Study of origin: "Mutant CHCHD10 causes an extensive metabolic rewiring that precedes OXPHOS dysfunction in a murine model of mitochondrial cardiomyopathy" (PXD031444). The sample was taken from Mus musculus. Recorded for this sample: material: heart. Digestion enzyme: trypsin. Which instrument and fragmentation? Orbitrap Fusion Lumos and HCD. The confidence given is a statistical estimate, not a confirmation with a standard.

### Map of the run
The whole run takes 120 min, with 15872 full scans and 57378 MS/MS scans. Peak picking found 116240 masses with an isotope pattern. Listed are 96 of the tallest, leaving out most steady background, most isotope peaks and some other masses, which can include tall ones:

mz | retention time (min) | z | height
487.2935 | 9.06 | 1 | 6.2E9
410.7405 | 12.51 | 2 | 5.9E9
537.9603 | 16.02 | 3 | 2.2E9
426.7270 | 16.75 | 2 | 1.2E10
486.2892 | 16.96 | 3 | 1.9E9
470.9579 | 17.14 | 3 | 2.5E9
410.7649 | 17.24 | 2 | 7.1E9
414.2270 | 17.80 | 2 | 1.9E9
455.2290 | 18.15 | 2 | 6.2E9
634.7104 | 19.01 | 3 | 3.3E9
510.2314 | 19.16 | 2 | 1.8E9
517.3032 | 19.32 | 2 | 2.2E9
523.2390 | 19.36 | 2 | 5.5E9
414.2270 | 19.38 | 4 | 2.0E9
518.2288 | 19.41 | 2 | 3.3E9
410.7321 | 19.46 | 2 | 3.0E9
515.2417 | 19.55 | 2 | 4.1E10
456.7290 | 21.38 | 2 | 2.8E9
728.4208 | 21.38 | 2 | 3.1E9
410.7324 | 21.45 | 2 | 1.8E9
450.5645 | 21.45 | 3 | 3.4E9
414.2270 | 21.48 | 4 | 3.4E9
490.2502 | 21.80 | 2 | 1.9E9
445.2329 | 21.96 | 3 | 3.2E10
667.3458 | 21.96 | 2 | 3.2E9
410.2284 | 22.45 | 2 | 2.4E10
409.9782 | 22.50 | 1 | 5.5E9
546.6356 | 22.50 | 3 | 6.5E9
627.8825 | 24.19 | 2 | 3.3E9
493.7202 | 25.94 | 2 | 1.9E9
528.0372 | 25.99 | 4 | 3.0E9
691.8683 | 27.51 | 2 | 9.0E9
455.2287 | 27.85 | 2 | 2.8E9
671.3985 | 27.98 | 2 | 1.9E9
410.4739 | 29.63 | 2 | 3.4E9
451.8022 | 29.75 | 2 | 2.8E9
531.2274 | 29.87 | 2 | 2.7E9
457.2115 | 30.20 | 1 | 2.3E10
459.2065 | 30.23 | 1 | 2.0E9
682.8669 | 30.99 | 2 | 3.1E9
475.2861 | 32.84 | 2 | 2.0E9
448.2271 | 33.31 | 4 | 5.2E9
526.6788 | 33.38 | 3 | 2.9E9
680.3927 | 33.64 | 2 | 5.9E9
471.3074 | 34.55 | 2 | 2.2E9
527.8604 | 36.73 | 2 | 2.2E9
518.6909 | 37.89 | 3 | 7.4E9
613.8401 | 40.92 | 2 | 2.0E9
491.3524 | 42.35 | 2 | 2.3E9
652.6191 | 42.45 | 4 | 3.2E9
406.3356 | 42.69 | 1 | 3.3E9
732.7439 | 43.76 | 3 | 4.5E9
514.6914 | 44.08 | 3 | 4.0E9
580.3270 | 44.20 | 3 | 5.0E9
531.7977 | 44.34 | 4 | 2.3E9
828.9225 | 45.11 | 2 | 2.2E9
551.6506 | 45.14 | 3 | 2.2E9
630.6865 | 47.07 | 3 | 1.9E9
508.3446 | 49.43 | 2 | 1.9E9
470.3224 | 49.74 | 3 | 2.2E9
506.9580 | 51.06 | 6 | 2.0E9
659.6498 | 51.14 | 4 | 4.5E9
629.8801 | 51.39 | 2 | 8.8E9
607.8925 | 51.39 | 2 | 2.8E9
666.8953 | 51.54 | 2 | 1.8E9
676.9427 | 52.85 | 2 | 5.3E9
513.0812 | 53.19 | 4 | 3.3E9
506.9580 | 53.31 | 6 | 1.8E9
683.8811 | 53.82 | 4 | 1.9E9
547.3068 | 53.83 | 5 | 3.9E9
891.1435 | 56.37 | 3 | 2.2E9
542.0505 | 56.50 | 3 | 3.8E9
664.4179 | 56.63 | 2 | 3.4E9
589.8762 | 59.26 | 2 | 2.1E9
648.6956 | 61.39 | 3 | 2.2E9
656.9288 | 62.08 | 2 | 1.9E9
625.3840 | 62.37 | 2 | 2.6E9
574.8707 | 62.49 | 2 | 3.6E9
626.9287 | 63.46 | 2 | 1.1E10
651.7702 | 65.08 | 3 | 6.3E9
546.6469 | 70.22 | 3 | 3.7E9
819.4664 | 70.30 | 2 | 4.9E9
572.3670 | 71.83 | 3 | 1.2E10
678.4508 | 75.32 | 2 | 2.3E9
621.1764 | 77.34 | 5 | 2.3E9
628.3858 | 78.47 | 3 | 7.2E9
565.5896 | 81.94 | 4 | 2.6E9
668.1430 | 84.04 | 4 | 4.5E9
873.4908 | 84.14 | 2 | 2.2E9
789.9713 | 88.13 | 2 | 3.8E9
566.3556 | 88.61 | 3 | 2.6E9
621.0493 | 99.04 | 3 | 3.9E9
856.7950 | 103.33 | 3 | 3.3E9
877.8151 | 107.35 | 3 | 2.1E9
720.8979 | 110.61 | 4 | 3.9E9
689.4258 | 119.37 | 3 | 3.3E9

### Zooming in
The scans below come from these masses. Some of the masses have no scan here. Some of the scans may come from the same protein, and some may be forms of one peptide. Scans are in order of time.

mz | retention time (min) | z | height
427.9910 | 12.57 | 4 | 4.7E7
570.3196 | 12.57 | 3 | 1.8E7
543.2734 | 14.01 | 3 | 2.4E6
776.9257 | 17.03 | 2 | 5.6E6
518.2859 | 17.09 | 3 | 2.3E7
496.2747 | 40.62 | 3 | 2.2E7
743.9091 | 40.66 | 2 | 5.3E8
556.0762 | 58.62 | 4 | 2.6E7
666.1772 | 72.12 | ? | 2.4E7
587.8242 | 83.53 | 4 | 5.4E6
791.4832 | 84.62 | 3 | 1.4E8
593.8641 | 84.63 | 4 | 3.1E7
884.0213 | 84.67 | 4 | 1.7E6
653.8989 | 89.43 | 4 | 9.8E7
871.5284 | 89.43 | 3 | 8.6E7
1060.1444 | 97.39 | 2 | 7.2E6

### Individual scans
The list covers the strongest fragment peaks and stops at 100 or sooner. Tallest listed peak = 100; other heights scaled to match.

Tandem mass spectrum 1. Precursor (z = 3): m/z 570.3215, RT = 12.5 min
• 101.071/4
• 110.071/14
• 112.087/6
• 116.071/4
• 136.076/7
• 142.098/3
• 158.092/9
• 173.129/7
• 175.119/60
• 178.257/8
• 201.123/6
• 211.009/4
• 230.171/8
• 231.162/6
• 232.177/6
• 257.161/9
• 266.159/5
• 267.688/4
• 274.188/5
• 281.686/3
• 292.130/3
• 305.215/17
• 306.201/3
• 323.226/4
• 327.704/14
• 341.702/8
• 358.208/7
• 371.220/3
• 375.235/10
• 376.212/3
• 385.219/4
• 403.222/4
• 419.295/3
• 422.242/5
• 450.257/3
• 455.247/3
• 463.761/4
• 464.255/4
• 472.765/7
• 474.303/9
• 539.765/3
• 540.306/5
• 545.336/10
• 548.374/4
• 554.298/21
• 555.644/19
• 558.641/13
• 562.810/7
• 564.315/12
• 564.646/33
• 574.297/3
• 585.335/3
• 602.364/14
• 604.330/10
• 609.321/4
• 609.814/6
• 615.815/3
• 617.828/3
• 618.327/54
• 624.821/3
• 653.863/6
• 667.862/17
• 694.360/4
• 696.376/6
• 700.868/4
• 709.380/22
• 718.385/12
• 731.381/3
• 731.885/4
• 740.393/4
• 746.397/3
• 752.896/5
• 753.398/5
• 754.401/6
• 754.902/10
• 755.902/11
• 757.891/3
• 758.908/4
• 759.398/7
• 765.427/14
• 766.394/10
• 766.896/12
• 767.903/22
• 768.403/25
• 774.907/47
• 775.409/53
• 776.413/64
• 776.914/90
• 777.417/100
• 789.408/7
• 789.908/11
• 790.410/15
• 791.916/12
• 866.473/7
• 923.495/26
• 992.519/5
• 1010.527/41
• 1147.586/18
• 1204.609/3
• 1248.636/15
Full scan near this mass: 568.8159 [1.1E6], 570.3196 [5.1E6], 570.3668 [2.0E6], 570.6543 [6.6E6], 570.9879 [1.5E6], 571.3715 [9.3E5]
Call: (+304.21)-RTHSGTYQVTVR
Chance of being right: 99%
Ion assignments: 101.071 imm(Q), 110.071 imm(H), 112.087 imm(R-NH3), 136.076 imm(Y), 158.092 y1-NH3, 173.129 int. VT-CO, 175.119 y1, 201.123 int. VT, 231.162 b1 2+, 257.161 y2-NH3, 274.188 y2, 281.686 b2 2+, 292.130 int. YQ, 305.215 tag ion, 341.702 b3-NH3 2+, 358.208 y3-NH3, 375.235 y3, 385.219 b4-NH3 2+, 422.242 b5 2+, 463.761 b6-H2O 2+, 464.255 b6-NH3 2+, 472.765 b6 2+, 474.303 y4, 545.336 b2-NH3, 554.298 b7 2+, 564.315 p-H2O 3+, 564.646 p-NH3 3+, 574.297 y10 2+, 585.335 y5-NH3, 602.364 y5, 609.321 b8-H2O 2+, 609.814 b8-NH3 2+, 615.815 y11-H2O 2+, 618.327 b8 2+, 624.821 y11 2+, 667.862 b9 2+, 709.380 b10-H2O 2+, 718.385 b10 2+, 758.908 b11-H2O 2+, 765.427 y6, 866.473 y7, 923.495 y8, 992.519 y9-H2O, 1010.527 y9, 1147.586 y10, 1248.636 y11

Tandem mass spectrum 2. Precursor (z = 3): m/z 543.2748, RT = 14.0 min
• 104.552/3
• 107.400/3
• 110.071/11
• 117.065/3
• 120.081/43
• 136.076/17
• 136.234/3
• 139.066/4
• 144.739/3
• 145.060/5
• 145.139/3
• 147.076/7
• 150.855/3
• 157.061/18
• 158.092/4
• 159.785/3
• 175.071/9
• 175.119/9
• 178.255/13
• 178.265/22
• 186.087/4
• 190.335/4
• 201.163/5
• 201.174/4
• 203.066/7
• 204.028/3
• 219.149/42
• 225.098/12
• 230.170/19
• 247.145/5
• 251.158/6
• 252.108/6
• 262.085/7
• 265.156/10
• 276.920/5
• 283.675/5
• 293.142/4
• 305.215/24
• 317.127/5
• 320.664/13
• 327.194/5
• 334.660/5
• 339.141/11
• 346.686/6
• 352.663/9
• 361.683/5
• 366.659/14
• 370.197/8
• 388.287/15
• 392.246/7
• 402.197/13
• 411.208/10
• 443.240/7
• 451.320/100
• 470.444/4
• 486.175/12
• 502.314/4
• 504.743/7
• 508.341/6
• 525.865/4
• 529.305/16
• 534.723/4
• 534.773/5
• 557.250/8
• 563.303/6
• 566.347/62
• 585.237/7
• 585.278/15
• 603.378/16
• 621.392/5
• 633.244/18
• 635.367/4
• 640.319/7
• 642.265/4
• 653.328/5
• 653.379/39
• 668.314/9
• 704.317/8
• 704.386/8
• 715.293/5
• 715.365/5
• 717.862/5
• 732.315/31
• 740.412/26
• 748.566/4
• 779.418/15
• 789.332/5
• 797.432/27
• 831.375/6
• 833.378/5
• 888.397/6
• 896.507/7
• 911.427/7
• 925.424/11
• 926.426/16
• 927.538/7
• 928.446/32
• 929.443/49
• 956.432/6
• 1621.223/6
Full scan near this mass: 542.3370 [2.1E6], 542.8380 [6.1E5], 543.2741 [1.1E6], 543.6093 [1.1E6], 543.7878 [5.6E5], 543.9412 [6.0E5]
Call: VFSHNM(+15.99)VGSSDK(+304.21)
Chance of being right: 99%
Ion assignments: 110.071 imm(H), 117.065 int. GS-CO, 120.081 imm(F), 145.060 int. GS, 147.076 int. SS-CO, 157.061 int. SS-H2O, 175.071 int. SS, 203.066 int. SD, 219.149 a2, 225.098 int. SH, 247.145 b2, 252.108 int. HN, 262.085 int. NM(+15.99), 283.675 y2 2+, 293.142 b5 2+, 305.215 tag ion, 327.194 y3 2+, 339.141 int. SHN, 366.659 b6 2+, 451.320 y1, 486.175 int. SHNM(+15.99), 566.347 y2, 585.278 b5, 635.367 y3-H2O, 653.379 y3, 668.314 b6-CH4SO, 704.317 a6, 715.293 b6-NH3, 732.315 b6, 740.412 y4, 779.418 y5-H2O, 797.432 y5, 831.375 b7, 888.397 b8, 896.507 y6

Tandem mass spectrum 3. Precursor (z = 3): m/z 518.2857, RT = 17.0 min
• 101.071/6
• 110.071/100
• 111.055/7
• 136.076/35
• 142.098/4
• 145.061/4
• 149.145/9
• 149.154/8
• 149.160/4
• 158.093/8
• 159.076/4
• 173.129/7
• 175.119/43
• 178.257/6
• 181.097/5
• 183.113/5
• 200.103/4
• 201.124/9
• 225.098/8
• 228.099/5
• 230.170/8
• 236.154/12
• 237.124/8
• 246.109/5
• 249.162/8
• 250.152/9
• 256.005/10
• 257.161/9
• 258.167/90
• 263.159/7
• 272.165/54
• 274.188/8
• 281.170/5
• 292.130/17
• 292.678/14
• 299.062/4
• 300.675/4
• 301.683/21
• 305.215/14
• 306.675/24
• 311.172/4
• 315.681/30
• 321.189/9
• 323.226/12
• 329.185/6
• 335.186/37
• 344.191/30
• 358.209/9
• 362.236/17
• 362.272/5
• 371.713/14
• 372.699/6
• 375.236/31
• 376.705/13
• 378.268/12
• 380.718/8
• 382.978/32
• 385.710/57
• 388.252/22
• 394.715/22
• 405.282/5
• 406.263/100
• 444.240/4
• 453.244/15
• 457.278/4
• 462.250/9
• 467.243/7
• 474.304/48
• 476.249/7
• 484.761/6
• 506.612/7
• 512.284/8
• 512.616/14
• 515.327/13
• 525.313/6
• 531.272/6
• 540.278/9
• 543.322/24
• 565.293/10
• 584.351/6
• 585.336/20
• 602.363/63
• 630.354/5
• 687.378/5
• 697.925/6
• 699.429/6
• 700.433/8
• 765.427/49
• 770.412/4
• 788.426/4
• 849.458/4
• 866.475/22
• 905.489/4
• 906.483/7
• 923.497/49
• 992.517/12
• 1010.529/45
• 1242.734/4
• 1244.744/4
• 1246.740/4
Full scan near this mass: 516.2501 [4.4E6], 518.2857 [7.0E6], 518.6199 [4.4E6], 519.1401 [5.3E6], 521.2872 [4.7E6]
Against scan 1, the neutral mass is about 156.11 Da lighter. Recurring here: that scan's y2, y3, y4, y5, y6, y7, y8 and y9. Moved by the same mass, divided by the ion's charge: scan 1's b5 2+ to 344.191 (b4 2+ here), b6 2+ to 394.715 (b5 2+ here), b7 2+ to 476.249 (b6 2+ here), b8 2+ to 540.278 (b7 2+ here).
Call: (+304.21)-THSGTYQVTVR
Chance of being right: 99%
Ion assignments: 101.071 imm(Q), 110.071 imm(H), 136.076 imm(Y), 145.061 int. SG, 158.093 y1-NH3, 159.076 int. GT, 173.129 int. VT-CO, 175.119 y1, 183.113 int. VT-H2O, 201.124 int. VT, 225.098 int. HS, 228.099 int. SGT-H2O, 246.109 int. SGT, 257.161 y2-NH3, 263.159 b2-H2O 2+, 272.165 b2 2+, 274.188 y2, 292.130 int. YQ, 292.678 y5-H2O 2+, 301.683 y5 2+, 305.215 tag ion, 306.675 b3-H2O 2+, 311.172 int. QVT-H2O, 315.681 b3 2+, 329.185 int. QVT, 335.186 b4-H2O 2+, 344.191 b4 2+, 358.209 y3-NH3, 375.236 y3, 378.268 a1, 385.710 b5-H2O 2+, 394.715 b5 2+, 406.263 b1, 453.244 y8-H2O 2+, 457.278 y4-NH3, 462.250 y8 2+, 467.243 b6-H2O 2+, 474.304 y4, 476.249 b6 2+, 512.284 p-H2O 3+, 512.616 p-NH3 3+, 515.327 a2, 525.313 b2-H2O, 531.272 b7-H2O 2+, 540.278 b7 2+, 543.322 b2, 565.293 y10-H2O 2+, 584.351 y5-H2O, 585.336 y5-NH3, 602.363 y5, 630.354 b3, 687.378 b4, 765.427 y6, 770.412 b5-H2O, 788.426 b5, 866.475 y7, 905.489 y8-H2O, 923.497 y8, 992.517 y9-H2O, 1010.529 y9

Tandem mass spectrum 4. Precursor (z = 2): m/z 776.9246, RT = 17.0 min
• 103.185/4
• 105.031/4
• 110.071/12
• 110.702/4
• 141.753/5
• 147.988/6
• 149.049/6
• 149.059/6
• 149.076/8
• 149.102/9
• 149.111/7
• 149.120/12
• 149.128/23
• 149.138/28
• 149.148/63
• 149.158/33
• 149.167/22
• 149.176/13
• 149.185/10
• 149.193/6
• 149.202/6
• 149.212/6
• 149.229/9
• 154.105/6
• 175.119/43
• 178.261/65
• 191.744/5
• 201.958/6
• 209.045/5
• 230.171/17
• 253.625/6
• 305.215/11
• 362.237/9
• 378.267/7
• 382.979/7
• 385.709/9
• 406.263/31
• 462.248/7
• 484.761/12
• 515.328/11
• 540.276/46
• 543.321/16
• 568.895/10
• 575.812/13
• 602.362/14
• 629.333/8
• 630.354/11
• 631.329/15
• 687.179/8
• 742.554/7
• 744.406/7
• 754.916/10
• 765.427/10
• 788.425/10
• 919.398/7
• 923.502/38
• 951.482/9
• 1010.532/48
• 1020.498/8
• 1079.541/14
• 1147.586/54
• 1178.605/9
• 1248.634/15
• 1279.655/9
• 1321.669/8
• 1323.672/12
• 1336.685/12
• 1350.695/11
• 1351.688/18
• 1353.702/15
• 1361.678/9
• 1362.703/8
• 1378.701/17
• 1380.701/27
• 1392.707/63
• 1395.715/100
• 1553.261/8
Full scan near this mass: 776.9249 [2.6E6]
The same neutral mass as scan 3, at another charge and at about the same time. The peaks in common include scan 3's b5, b7 2+, y1, y5, y6, y8, y8 2+ and y9.
Call: (+304.21)-THSGTYQVTVR
Chance of being right: 99%
Ion assignments: 110.071 imm(H), 175.119 y1, 305.215 tag ion, 378.267 a1, 385.709 b5-H2O 2+, 406.263 b1, 462.248 y8 2+, 515.328 a2, 540.276 b7 2+, 543.321 b2, 602.362 y5, 630.354 b3, 631.329 b9-H2O 2+, 765.427 y6, 788.425 b5, 923.502 y8, 951.482 b6, 1010.532 y9, 1079.541 b7, 1147.586 y10, 1178.605 b8, 1279.655 b9

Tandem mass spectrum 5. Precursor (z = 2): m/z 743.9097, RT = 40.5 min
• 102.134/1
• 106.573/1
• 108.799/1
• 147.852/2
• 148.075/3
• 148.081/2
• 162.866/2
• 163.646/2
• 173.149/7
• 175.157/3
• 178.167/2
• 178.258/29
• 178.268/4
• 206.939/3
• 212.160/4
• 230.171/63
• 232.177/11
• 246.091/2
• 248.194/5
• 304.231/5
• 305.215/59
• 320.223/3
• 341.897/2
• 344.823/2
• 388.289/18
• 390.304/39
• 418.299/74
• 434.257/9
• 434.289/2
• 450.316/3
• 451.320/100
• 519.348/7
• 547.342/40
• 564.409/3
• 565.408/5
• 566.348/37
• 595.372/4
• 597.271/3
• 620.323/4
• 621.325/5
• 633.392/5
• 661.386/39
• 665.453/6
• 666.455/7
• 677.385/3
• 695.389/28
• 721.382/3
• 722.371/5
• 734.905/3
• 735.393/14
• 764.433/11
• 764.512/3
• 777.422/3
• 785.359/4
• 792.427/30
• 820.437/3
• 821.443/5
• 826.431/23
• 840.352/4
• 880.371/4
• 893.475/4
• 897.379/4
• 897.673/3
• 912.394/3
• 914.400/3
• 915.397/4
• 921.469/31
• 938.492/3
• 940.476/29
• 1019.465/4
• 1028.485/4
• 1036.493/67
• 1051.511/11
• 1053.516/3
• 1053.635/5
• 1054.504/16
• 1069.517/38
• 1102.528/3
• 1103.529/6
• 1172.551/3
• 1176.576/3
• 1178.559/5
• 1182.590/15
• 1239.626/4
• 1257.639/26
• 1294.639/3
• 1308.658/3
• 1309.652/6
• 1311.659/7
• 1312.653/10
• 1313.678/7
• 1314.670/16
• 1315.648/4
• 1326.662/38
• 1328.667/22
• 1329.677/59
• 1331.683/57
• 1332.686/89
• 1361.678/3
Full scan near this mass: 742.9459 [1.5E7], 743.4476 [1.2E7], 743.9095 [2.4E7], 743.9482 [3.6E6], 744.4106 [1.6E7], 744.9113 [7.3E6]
Call: (+304.21)-IENMEDK(+304.21)
Chance of being right: 99%
Ion assignments: 246.091 int. NM, 305.215 tag ion, 390.304 a1, 418.299 b1, 451.320 y1, 519.348 a2, 547.342 b2, 566.348 y2, 633.392 a3, 661.386 b3, 677.385 y3-H2O, 695.389 y3, 734.905 p-H2O 2+, 735.393 p-NH3 2+, 764.433 a4, 792.427 b4, 826.431 y4, 893.475 a5, 921.469 b5, 940.476 y5, 1019.465 b6-NH3, 1036.493 b6, 1051.511 y6-H2O, 1069.517 y6

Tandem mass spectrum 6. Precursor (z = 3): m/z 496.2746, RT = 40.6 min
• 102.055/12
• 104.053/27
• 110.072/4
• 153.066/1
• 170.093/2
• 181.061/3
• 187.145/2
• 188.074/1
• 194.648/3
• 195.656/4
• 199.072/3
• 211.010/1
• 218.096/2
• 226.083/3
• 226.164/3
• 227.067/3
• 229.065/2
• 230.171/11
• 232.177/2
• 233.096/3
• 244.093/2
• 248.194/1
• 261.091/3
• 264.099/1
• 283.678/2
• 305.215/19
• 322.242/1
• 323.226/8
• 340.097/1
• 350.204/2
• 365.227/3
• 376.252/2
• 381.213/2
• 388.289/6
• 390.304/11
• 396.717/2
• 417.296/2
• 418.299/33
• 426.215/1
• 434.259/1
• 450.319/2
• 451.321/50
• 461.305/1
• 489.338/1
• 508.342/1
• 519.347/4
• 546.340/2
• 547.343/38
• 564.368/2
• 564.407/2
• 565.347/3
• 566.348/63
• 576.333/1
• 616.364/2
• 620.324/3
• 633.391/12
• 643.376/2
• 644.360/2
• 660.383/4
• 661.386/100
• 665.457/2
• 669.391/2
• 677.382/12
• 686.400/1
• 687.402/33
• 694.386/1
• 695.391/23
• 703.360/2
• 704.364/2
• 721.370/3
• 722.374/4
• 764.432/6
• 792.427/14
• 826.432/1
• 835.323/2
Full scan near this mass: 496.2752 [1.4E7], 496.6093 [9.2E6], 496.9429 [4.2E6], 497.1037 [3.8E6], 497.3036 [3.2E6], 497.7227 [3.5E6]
The same neutral mass as scan 5, at another charge and at about the same time. The peaks in common include scan 5's b1, b2, b3, b4, y1, y2, y3 and y4.
Call: (+304.21)-IENMEDK(+304.21)
Chance of being right: 99%
Ion assignments: 102.055 imm(E), 104.053 imm(M), 226.083 int. EN-H2O, 226.164 y1 2+, 233.096 int. ME-CO, 244.093 int. EN, 261.091 int. ME, 283.678 y2 2+, 305.215 tag ion, 390.304 a1, 418.299 b1, 451.321 y1, 519.347 a2, 547.343 b2, 566.348 y2, 633.391 a3, 643.376 b3-H2O, 644.360 b3-NH3, 661.386 b3, 677.382 y3-H2O, 695.391 y3, 764.432 a4, 792.427 b4, 826.432 y4

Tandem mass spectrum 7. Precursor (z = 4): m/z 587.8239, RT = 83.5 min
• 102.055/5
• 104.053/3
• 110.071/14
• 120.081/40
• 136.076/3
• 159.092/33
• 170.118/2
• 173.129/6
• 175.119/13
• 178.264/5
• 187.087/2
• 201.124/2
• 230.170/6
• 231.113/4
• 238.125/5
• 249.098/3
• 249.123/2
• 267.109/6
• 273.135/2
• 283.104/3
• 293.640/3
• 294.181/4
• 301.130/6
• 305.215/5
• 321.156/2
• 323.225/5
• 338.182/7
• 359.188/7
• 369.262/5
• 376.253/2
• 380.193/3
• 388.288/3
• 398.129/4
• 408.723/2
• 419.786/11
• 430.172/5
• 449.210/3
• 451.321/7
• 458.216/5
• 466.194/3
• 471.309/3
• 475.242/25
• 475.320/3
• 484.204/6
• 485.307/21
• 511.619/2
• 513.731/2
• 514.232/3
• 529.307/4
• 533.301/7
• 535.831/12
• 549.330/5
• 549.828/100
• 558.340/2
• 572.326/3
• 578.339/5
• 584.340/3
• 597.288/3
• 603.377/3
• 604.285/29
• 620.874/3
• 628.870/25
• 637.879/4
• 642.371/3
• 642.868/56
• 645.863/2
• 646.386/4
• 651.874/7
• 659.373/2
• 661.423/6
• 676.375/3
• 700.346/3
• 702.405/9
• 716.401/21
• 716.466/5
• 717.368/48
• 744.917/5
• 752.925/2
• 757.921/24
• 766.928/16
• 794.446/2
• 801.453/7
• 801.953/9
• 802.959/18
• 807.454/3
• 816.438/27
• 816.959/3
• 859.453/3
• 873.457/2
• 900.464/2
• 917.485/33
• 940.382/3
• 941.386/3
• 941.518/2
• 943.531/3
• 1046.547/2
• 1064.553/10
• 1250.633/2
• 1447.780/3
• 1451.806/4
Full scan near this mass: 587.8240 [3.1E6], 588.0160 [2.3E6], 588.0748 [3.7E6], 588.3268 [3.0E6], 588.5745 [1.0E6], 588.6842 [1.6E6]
Call: (+304.21)-K(+304.21)TMEWFTVLEHYR
Chance of being right: 99%
Ion assignments: 102.055 imm(E), 104.053 imm(M), 110.071 imm(H), 120.081 imm(F), 136.076 imm(Y), 159.092 imm(W), 173.129 int. TV-CO, 175.119 y1, 201.124 int. TV, 231.113 int. FT-H2O, 238.125 y3 2+, 249.098 int. EH-H2O, 249.123 int. FT, 267.109 int. EH, 273.135 int. HY-CO, 293.640 y4-H2O 2+, 301.130 int. HY, 305.215 tag ion, 321.156 y2-NH3, 338.182 y2, 359.188 y5 2+, 369.262 b1 2+, 380.193 int. LEH, 408.723 y6 2+, 419.786 b2 2+, 430.172 int. EHY, 458.216 y3-NH3, 475.242 y3, 485.307 b3 2+, 549.828 b4 2+, 604.285 y4, 642.868 b5 2+, 700.346 y5-NH3, 716.401 b6 2+, 717.368 y5, 757.921 b7-H2O 2+, 766.928 b7 2+, 807.454 b8-H2O 2+, 816.438 y6, 900.464 y7-NH3, 917.485 y7, 1046.547 y8-H2O, 1064.553 y8, 1250.633 y9

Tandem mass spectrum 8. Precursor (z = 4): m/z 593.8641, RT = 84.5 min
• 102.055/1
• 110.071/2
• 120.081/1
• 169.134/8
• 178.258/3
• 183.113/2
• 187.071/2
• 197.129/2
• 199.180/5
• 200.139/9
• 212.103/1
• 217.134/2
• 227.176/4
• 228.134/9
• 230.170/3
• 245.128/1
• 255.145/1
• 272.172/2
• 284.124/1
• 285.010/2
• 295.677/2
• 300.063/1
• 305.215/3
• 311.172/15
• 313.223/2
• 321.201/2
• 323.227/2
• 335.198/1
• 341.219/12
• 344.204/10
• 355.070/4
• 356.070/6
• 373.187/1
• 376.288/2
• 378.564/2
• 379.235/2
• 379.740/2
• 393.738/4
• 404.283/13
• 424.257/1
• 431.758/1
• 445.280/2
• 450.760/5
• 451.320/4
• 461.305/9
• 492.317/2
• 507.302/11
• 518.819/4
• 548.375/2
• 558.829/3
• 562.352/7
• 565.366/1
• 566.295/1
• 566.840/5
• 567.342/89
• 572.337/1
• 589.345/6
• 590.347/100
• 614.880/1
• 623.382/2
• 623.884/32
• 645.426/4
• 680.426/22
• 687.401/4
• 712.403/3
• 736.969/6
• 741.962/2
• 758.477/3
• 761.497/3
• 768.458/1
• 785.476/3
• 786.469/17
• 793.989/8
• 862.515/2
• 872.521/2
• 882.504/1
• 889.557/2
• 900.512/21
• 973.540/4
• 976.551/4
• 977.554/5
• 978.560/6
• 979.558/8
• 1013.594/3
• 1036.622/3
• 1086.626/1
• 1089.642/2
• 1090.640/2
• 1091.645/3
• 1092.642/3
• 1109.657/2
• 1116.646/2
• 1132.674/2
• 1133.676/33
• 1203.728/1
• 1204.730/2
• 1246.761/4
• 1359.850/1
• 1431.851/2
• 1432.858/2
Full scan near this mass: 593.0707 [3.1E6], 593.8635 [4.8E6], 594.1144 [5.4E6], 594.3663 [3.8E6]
Call: (+304.21)-VGEPVNLLIPFQGK(+304.21)PR
Chance of being right: 99%
Ion assignments: 102.055 imm(E), 120.081 imm(F), 169.134 int. PV-CO, 187.071 int. GE, 197.129 int. PV, 199.180 int. LL-CO, 200.139 int. NL-CO, 217.134 int. PF-CO, 227.176 int. LL, 228.134 int. NL, 245.128 int. PF, 255.145 y2-NH3, 272.172 y2, 284.124 int. GEP, 305.215 tag ion, 311.172 int. PVN, 341.219 int. NLL, 373.187 int. PFQ, 376.288 a1, 378.564 y7 3+, 404.283 b1, 424.257 int. PVNL, 445.280 y5 2+, 461.305 b2, 518.819 y6 2+, 558.829 y7-NH3 2+, 562.352 a3, 567.342 y7 2+, 572.337 b3-H2O, 590.347 b3, 623.884 y8 2+, 680.426 y9 2+, 687.401 b4, 736.969 y10 2+, 758.477 a5, 761.497 y4, 768.458 b5-H2O, 785.476 y11-NH3 2+, 786.469 b5, 793.989 y11 2+, 862.515 int. PFQGK(+304.21), 872.521 y5-NH3, 882.504 b6-H2O, 889.557 y5, 900.512 b6, 1013.594 b7, 1036.622 y6, 1109.657 b8-NH3, 1116.646 y7-NH3, 1133.676 y7, 1246.761 y8, 1359.850 y9

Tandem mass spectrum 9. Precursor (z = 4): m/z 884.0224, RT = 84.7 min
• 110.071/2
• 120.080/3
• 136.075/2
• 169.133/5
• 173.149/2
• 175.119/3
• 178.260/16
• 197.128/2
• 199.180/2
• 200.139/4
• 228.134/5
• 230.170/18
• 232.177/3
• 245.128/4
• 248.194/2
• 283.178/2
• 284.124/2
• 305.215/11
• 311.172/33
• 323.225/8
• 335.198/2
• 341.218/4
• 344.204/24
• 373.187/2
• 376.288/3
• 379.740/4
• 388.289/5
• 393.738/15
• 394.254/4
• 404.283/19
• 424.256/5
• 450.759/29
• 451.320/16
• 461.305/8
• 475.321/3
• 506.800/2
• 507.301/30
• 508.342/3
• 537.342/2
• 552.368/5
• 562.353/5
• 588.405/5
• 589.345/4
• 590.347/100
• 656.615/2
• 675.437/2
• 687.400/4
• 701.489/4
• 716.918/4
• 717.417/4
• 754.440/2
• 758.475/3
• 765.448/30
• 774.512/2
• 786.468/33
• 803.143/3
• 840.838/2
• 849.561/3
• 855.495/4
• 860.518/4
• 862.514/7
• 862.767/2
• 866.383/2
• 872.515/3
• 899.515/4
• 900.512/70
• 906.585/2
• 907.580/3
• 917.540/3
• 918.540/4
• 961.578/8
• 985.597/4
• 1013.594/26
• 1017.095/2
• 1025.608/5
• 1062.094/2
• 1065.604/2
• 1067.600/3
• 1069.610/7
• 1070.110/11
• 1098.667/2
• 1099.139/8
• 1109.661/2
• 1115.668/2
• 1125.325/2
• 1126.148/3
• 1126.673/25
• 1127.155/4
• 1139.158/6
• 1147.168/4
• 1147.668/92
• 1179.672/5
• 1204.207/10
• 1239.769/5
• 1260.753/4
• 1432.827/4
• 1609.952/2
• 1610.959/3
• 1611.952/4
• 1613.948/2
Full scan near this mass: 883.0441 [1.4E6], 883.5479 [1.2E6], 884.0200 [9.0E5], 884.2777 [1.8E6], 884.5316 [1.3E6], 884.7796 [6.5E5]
Relative to scan 8, this peptide measures about 1160.63 Da heavier. The peaks in common include that scan's b1, b2, b3, b4, b5, b6 and b7. Shifted by that mass, divided by the ion's charge: that scan's y2 to 1432.827 (y9 here), y5 2+ to 1025.608 (y12 2+ here), y6 2+ to 1099.139 (y13 2+ here), y7 2+ to 1147.668 (y14 2+ here), y7 3+ to 765.448 (y14 3+ here).
Call: (+304.21)-VGEPVNLLIPFQGK(+304.21)PRPQVTW(+15.99)TK(+304.21)
Chance of being right: 90%
Ion assignments: 120.080 imm(F), 169.133 int. PV-CO, 197.128 int. PV, 200.139 int. NL-CO, 228.134 int. NL, 245.128 int. PF, 284.124 int. GEP, 305.215 tag ion, 311.172 int. PVN, 341.218 int. NLL, 373.187 int. PFQ, 376.288 a1, 404.283 b1, 424.256 int. PVNL, 451.320 y1, 461.305 b2, 537.342 int. PVNLL, 552.368 y2, 562.353 a3, 590.347 b3, 687.400 b4, 716.918 y9 2+, 717.417 y9 2+ 13C, 754.440 y3, 758.475 a5, 765.448 y14 3+, 786.468 b5, 803.143 y15 3+, 840.838 y16 3+, 855.495 y4, 860.518 b18 3+, 862.514 int. PFQGK(+304.21), 872.515 a6, 900.512 b6, 961.578 y11 2+, 985.597 a7, 1013.594 b7, 1017.095 y12-NH3 2+, 1025.608 y12 2+, 1099.139 y13 2+, 1109.661 b8-NH3, 1126.673 b8, 1139.158 y14-NH3 2+, 1147.668 y14 2+, 1179.672 y7, 1204.207 y15 2+, 1239.769 b9, 1260.753 y16 2+, 1432.827 y9, 1611.952 b12

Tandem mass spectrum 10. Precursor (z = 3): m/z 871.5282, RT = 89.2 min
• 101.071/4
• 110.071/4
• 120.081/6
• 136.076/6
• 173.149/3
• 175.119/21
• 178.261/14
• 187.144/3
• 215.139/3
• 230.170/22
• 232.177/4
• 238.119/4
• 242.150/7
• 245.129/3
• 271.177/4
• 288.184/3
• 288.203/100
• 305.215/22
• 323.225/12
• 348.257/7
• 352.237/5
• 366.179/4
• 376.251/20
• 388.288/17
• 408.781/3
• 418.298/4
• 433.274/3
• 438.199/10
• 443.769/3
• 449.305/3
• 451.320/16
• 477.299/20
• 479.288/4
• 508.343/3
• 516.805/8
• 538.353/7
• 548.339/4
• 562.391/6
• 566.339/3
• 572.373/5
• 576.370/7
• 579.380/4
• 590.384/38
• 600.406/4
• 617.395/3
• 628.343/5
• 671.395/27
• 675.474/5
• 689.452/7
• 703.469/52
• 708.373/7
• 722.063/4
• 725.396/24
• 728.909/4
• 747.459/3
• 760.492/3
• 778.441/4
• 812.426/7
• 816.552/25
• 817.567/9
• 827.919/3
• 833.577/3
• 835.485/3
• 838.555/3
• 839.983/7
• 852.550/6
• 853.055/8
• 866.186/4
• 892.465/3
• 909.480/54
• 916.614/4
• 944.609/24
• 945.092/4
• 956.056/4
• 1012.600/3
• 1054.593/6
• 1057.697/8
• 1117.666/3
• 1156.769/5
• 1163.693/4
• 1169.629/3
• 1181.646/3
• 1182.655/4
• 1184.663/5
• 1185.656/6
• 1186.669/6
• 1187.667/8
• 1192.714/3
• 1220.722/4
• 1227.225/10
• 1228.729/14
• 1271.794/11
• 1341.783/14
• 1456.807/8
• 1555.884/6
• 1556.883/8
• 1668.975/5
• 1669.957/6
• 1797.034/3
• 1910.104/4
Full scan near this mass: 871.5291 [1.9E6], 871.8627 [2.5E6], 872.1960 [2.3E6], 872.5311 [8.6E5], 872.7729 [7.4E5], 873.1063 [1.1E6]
Call: (+304.21)-ATLILQIVDK(+304.21)PSPPQDIR
Chance of being right: 99%
Ion assignments: 101.071 imm(Q), 175.119 y1, 187.144 int. TL-CO, 215.139 int. TL, 242.150 int. LQ, 271.177 y2-NH3, 288.203 y2, 305.215 tag ion, 348.257 a1, 376.251 b1, 438.199 int. PPQD, 449.305 a2, 477.299 b2, 548.339 int. DK(+304.21), 562.391 a3, 572.373 b3-H2O, 590.384 b3, 617.395 int. K(+304.21)PS, 628.343 y5, 671.395 y9 2+, 675.474 a4, 703.469 b4, 708.373 y6-NH3, 725.396 y6, 728.909 y10 2+, 760.492 int. IVDK(+304.21), 778.441 y11 2+, 812.426 y7, 816.552 b5, 852.550 b10 2+, 853.055 b10 2+ 13C, 909.480 y8, 916.614 a6, 944.609 b6, 1057.697 b7, 1156.769 b8, 1271.794 b9, 1341.783 y9, 1456.807 y10, 1555.884 y11, 1556.883 y11 13C, 1668.975 y12, 1797.034 y13, 1910.104 y14

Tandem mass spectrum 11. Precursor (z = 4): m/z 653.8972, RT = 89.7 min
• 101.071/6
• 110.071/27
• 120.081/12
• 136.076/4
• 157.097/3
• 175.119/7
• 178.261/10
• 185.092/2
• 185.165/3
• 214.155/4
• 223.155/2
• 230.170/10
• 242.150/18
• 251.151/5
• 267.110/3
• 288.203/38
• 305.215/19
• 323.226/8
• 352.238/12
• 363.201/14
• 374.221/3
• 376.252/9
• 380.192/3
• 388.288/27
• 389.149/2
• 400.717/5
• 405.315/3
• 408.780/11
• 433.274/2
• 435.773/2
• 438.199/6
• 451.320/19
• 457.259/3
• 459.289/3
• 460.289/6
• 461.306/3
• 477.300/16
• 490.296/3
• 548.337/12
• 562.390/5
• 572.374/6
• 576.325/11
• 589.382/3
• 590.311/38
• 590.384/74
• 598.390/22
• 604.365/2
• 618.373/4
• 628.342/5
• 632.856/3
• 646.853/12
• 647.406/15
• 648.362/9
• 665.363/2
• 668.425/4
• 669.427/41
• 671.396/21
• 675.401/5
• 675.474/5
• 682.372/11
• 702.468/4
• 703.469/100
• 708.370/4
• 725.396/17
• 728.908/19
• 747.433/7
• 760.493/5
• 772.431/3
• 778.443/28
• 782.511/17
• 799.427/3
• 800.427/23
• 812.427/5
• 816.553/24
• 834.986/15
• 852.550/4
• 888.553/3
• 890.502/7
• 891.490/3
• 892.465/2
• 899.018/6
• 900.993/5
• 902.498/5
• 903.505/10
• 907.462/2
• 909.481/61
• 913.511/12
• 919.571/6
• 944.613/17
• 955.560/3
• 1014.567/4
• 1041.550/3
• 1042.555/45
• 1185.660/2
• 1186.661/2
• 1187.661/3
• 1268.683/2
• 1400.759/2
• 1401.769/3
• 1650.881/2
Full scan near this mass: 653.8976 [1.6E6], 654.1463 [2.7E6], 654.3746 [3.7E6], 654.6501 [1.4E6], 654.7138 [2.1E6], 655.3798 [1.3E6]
Same neutral mass as scan 10, in a different charge state. Recurring here: that scan's y2, y5, y6, y7, y8, y9 2+, y10 2+ and y11 2+.
Call: (+304.21)-ATLILQIVDK(+304.21)PSPPQDIR
Chance of being right: 99%
Ion assignments: 101.071 imm(Q), 157.097 int. PS-CO, 175.119 y1, 185.092 int. PS, 214.155 int. LQ-CO, 242.150 int. LQ, 288.203 y2, 305.215 tag ion, 363.201 y6 2+, 376.252 b1, 438.199 int. PPQD, 459.289 b2-H2O, 477.300 b2, 548.337 int. DK(+304.21), 562.390 a3, 572.374 b3-H2O, 590.384 b3, 628.342 y5, 647.406 int. VDK(+304.21), 671.396 y9 2+, 675.474 a4, 703.469 b4, 708.370 y6-NH3, 725.396 y6, 728.908 y10 2+, 760.493 int. IVDK(+304.21), 778.443 y11 2+, 812.427 y7, 816.553 b5, 834.986 y12 2+, 852.550 b10 2+, 890.502 y13-NH3 2+, 899.018 y13 2+, 909.481 y8, 944.613 b6, 955.560 y14 2+

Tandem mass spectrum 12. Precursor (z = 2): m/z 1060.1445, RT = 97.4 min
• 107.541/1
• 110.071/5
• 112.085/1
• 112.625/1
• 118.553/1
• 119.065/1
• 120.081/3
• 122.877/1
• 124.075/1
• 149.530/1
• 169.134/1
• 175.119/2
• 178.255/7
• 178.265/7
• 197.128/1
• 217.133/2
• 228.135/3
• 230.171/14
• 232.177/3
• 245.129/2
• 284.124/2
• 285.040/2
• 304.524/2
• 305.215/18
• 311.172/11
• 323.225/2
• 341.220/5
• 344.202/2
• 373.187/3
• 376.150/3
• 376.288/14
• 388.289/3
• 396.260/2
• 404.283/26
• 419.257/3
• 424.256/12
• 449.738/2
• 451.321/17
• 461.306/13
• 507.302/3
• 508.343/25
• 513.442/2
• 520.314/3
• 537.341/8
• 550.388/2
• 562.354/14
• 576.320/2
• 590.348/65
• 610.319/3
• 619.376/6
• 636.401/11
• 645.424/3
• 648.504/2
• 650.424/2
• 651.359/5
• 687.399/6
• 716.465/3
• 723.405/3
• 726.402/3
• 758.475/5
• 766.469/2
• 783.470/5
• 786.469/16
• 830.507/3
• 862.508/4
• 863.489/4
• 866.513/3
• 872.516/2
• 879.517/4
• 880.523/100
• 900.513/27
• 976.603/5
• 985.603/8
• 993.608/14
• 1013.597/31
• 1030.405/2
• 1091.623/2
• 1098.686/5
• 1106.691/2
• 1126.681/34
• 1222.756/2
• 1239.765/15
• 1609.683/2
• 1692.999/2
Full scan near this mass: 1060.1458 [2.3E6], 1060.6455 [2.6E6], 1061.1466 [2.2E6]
Compared with scan 8, this peptide measures about 253.15 Da lighter. The peaks in common include that scan's b1, b2, b3, b4, b5, b6 and b7. Moved by the same mass: that scan's y4 to 508.343 (y2 here), y5 to 636.401 (y3 here), y6 to 783.470 (y4 here), y7 to 880.523 (y5 here), y8 to 993.608 (y6 here).
Call: (+304.21)-VGEPVNLLIPFQGK(+304.21)
Chance of being right: 99%
Ion assignments: 120.081 imm(F), 169.134 int. PV-CO, 197.128 int. PV, 217.133 int. PF-CO, 228.135 int. NL, 245.129 int. PF, 284.124 int. GEP, 305.215 tag ion, 311.172 int. PVN, 341.220 int. NLL, 373.187 int. PFQ, 376.288 a1, 404.283 b1, 424.256 int. PVNL, 451.321 y1, 461.306 b2, 508.343 y2, 537.341 int. PVNLL, 562.354 a3, 590.348 b3, 619.376 y3-NH3, 636.401 y3, 650.424 int. PVNLLI, 687.399 b4, 758.475 a5, 783.470 y4, 786.469 b5, 863.489 y5-NH3, 872.516 a6, 880.523 y5, 900.513 b6, 985.603 a7, 993.608 y6, 1013.597 b7, 1098.686 a8, 1106.691 y7, 1126.681 b8, 1239.765 b9

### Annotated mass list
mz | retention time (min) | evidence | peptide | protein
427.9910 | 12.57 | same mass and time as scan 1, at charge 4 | (+304.21)-RTHSGTYQVTVR | Mybpc3
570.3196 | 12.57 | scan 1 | (+304.21)-RTHSGTYQVTVR | Mybpc3
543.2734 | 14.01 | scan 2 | VFSHNM(+15.99)VGSSDK(+304.21) | Mybpc3
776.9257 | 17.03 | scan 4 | (+304.21)-THSGTYQVTVR | Mybpc3
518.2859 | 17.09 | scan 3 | (+304.21)-THSGTYQVTVR | Mybpc3
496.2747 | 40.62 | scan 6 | (+304.21)-IENMEDK(+304.21) | Mybpc3
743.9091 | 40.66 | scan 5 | (+304.21)-IENMEDK(+304.21) | Mybpc3
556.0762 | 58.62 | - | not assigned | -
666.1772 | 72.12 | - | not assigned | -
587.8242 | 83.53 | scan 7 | (+304.21)-K(+304.21)TMEWFTVLEHYR | Mybpc3
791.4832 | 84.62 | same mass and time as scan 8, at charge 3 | (+304.21)-VGEPVNLLIPFQGK(+304.21)PR | Mybpc3
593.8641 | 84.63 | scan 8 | (+304.21)-VGEPVNLLIPFQGK(+304.21)PR | Mybpc3
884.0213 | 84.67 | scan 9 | (+304.21)-VGEPVNLLIPFQGK(+304.21)PRPQVTW(+15.99)TK(+304.21) | Mybpc3
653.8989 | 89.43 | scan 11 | (+304.21)-ATLILQIVDK(+304.21)PSPPQDIR | Mybpc3
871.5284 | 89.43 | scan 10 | (+304.21)-ATLILQIVDK(+304.21)PSPPQDIR | Mybpc3
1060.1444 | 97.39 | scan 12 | (+304.21)-VGEPVNLLIPFQGK(+304.21) | Mybpc3

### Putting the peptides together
- Scans 1, 2, 3, 4, 5, 6, 7, 8, 9, 10, 11 and 12: 9 peptides of Myosin-binding protein C, cardiac-type (Mybpc3, O70468). These scans cover residues 983-1005, 1033-1069, 1104-1116 and 1135-1146 of its 1270 residues.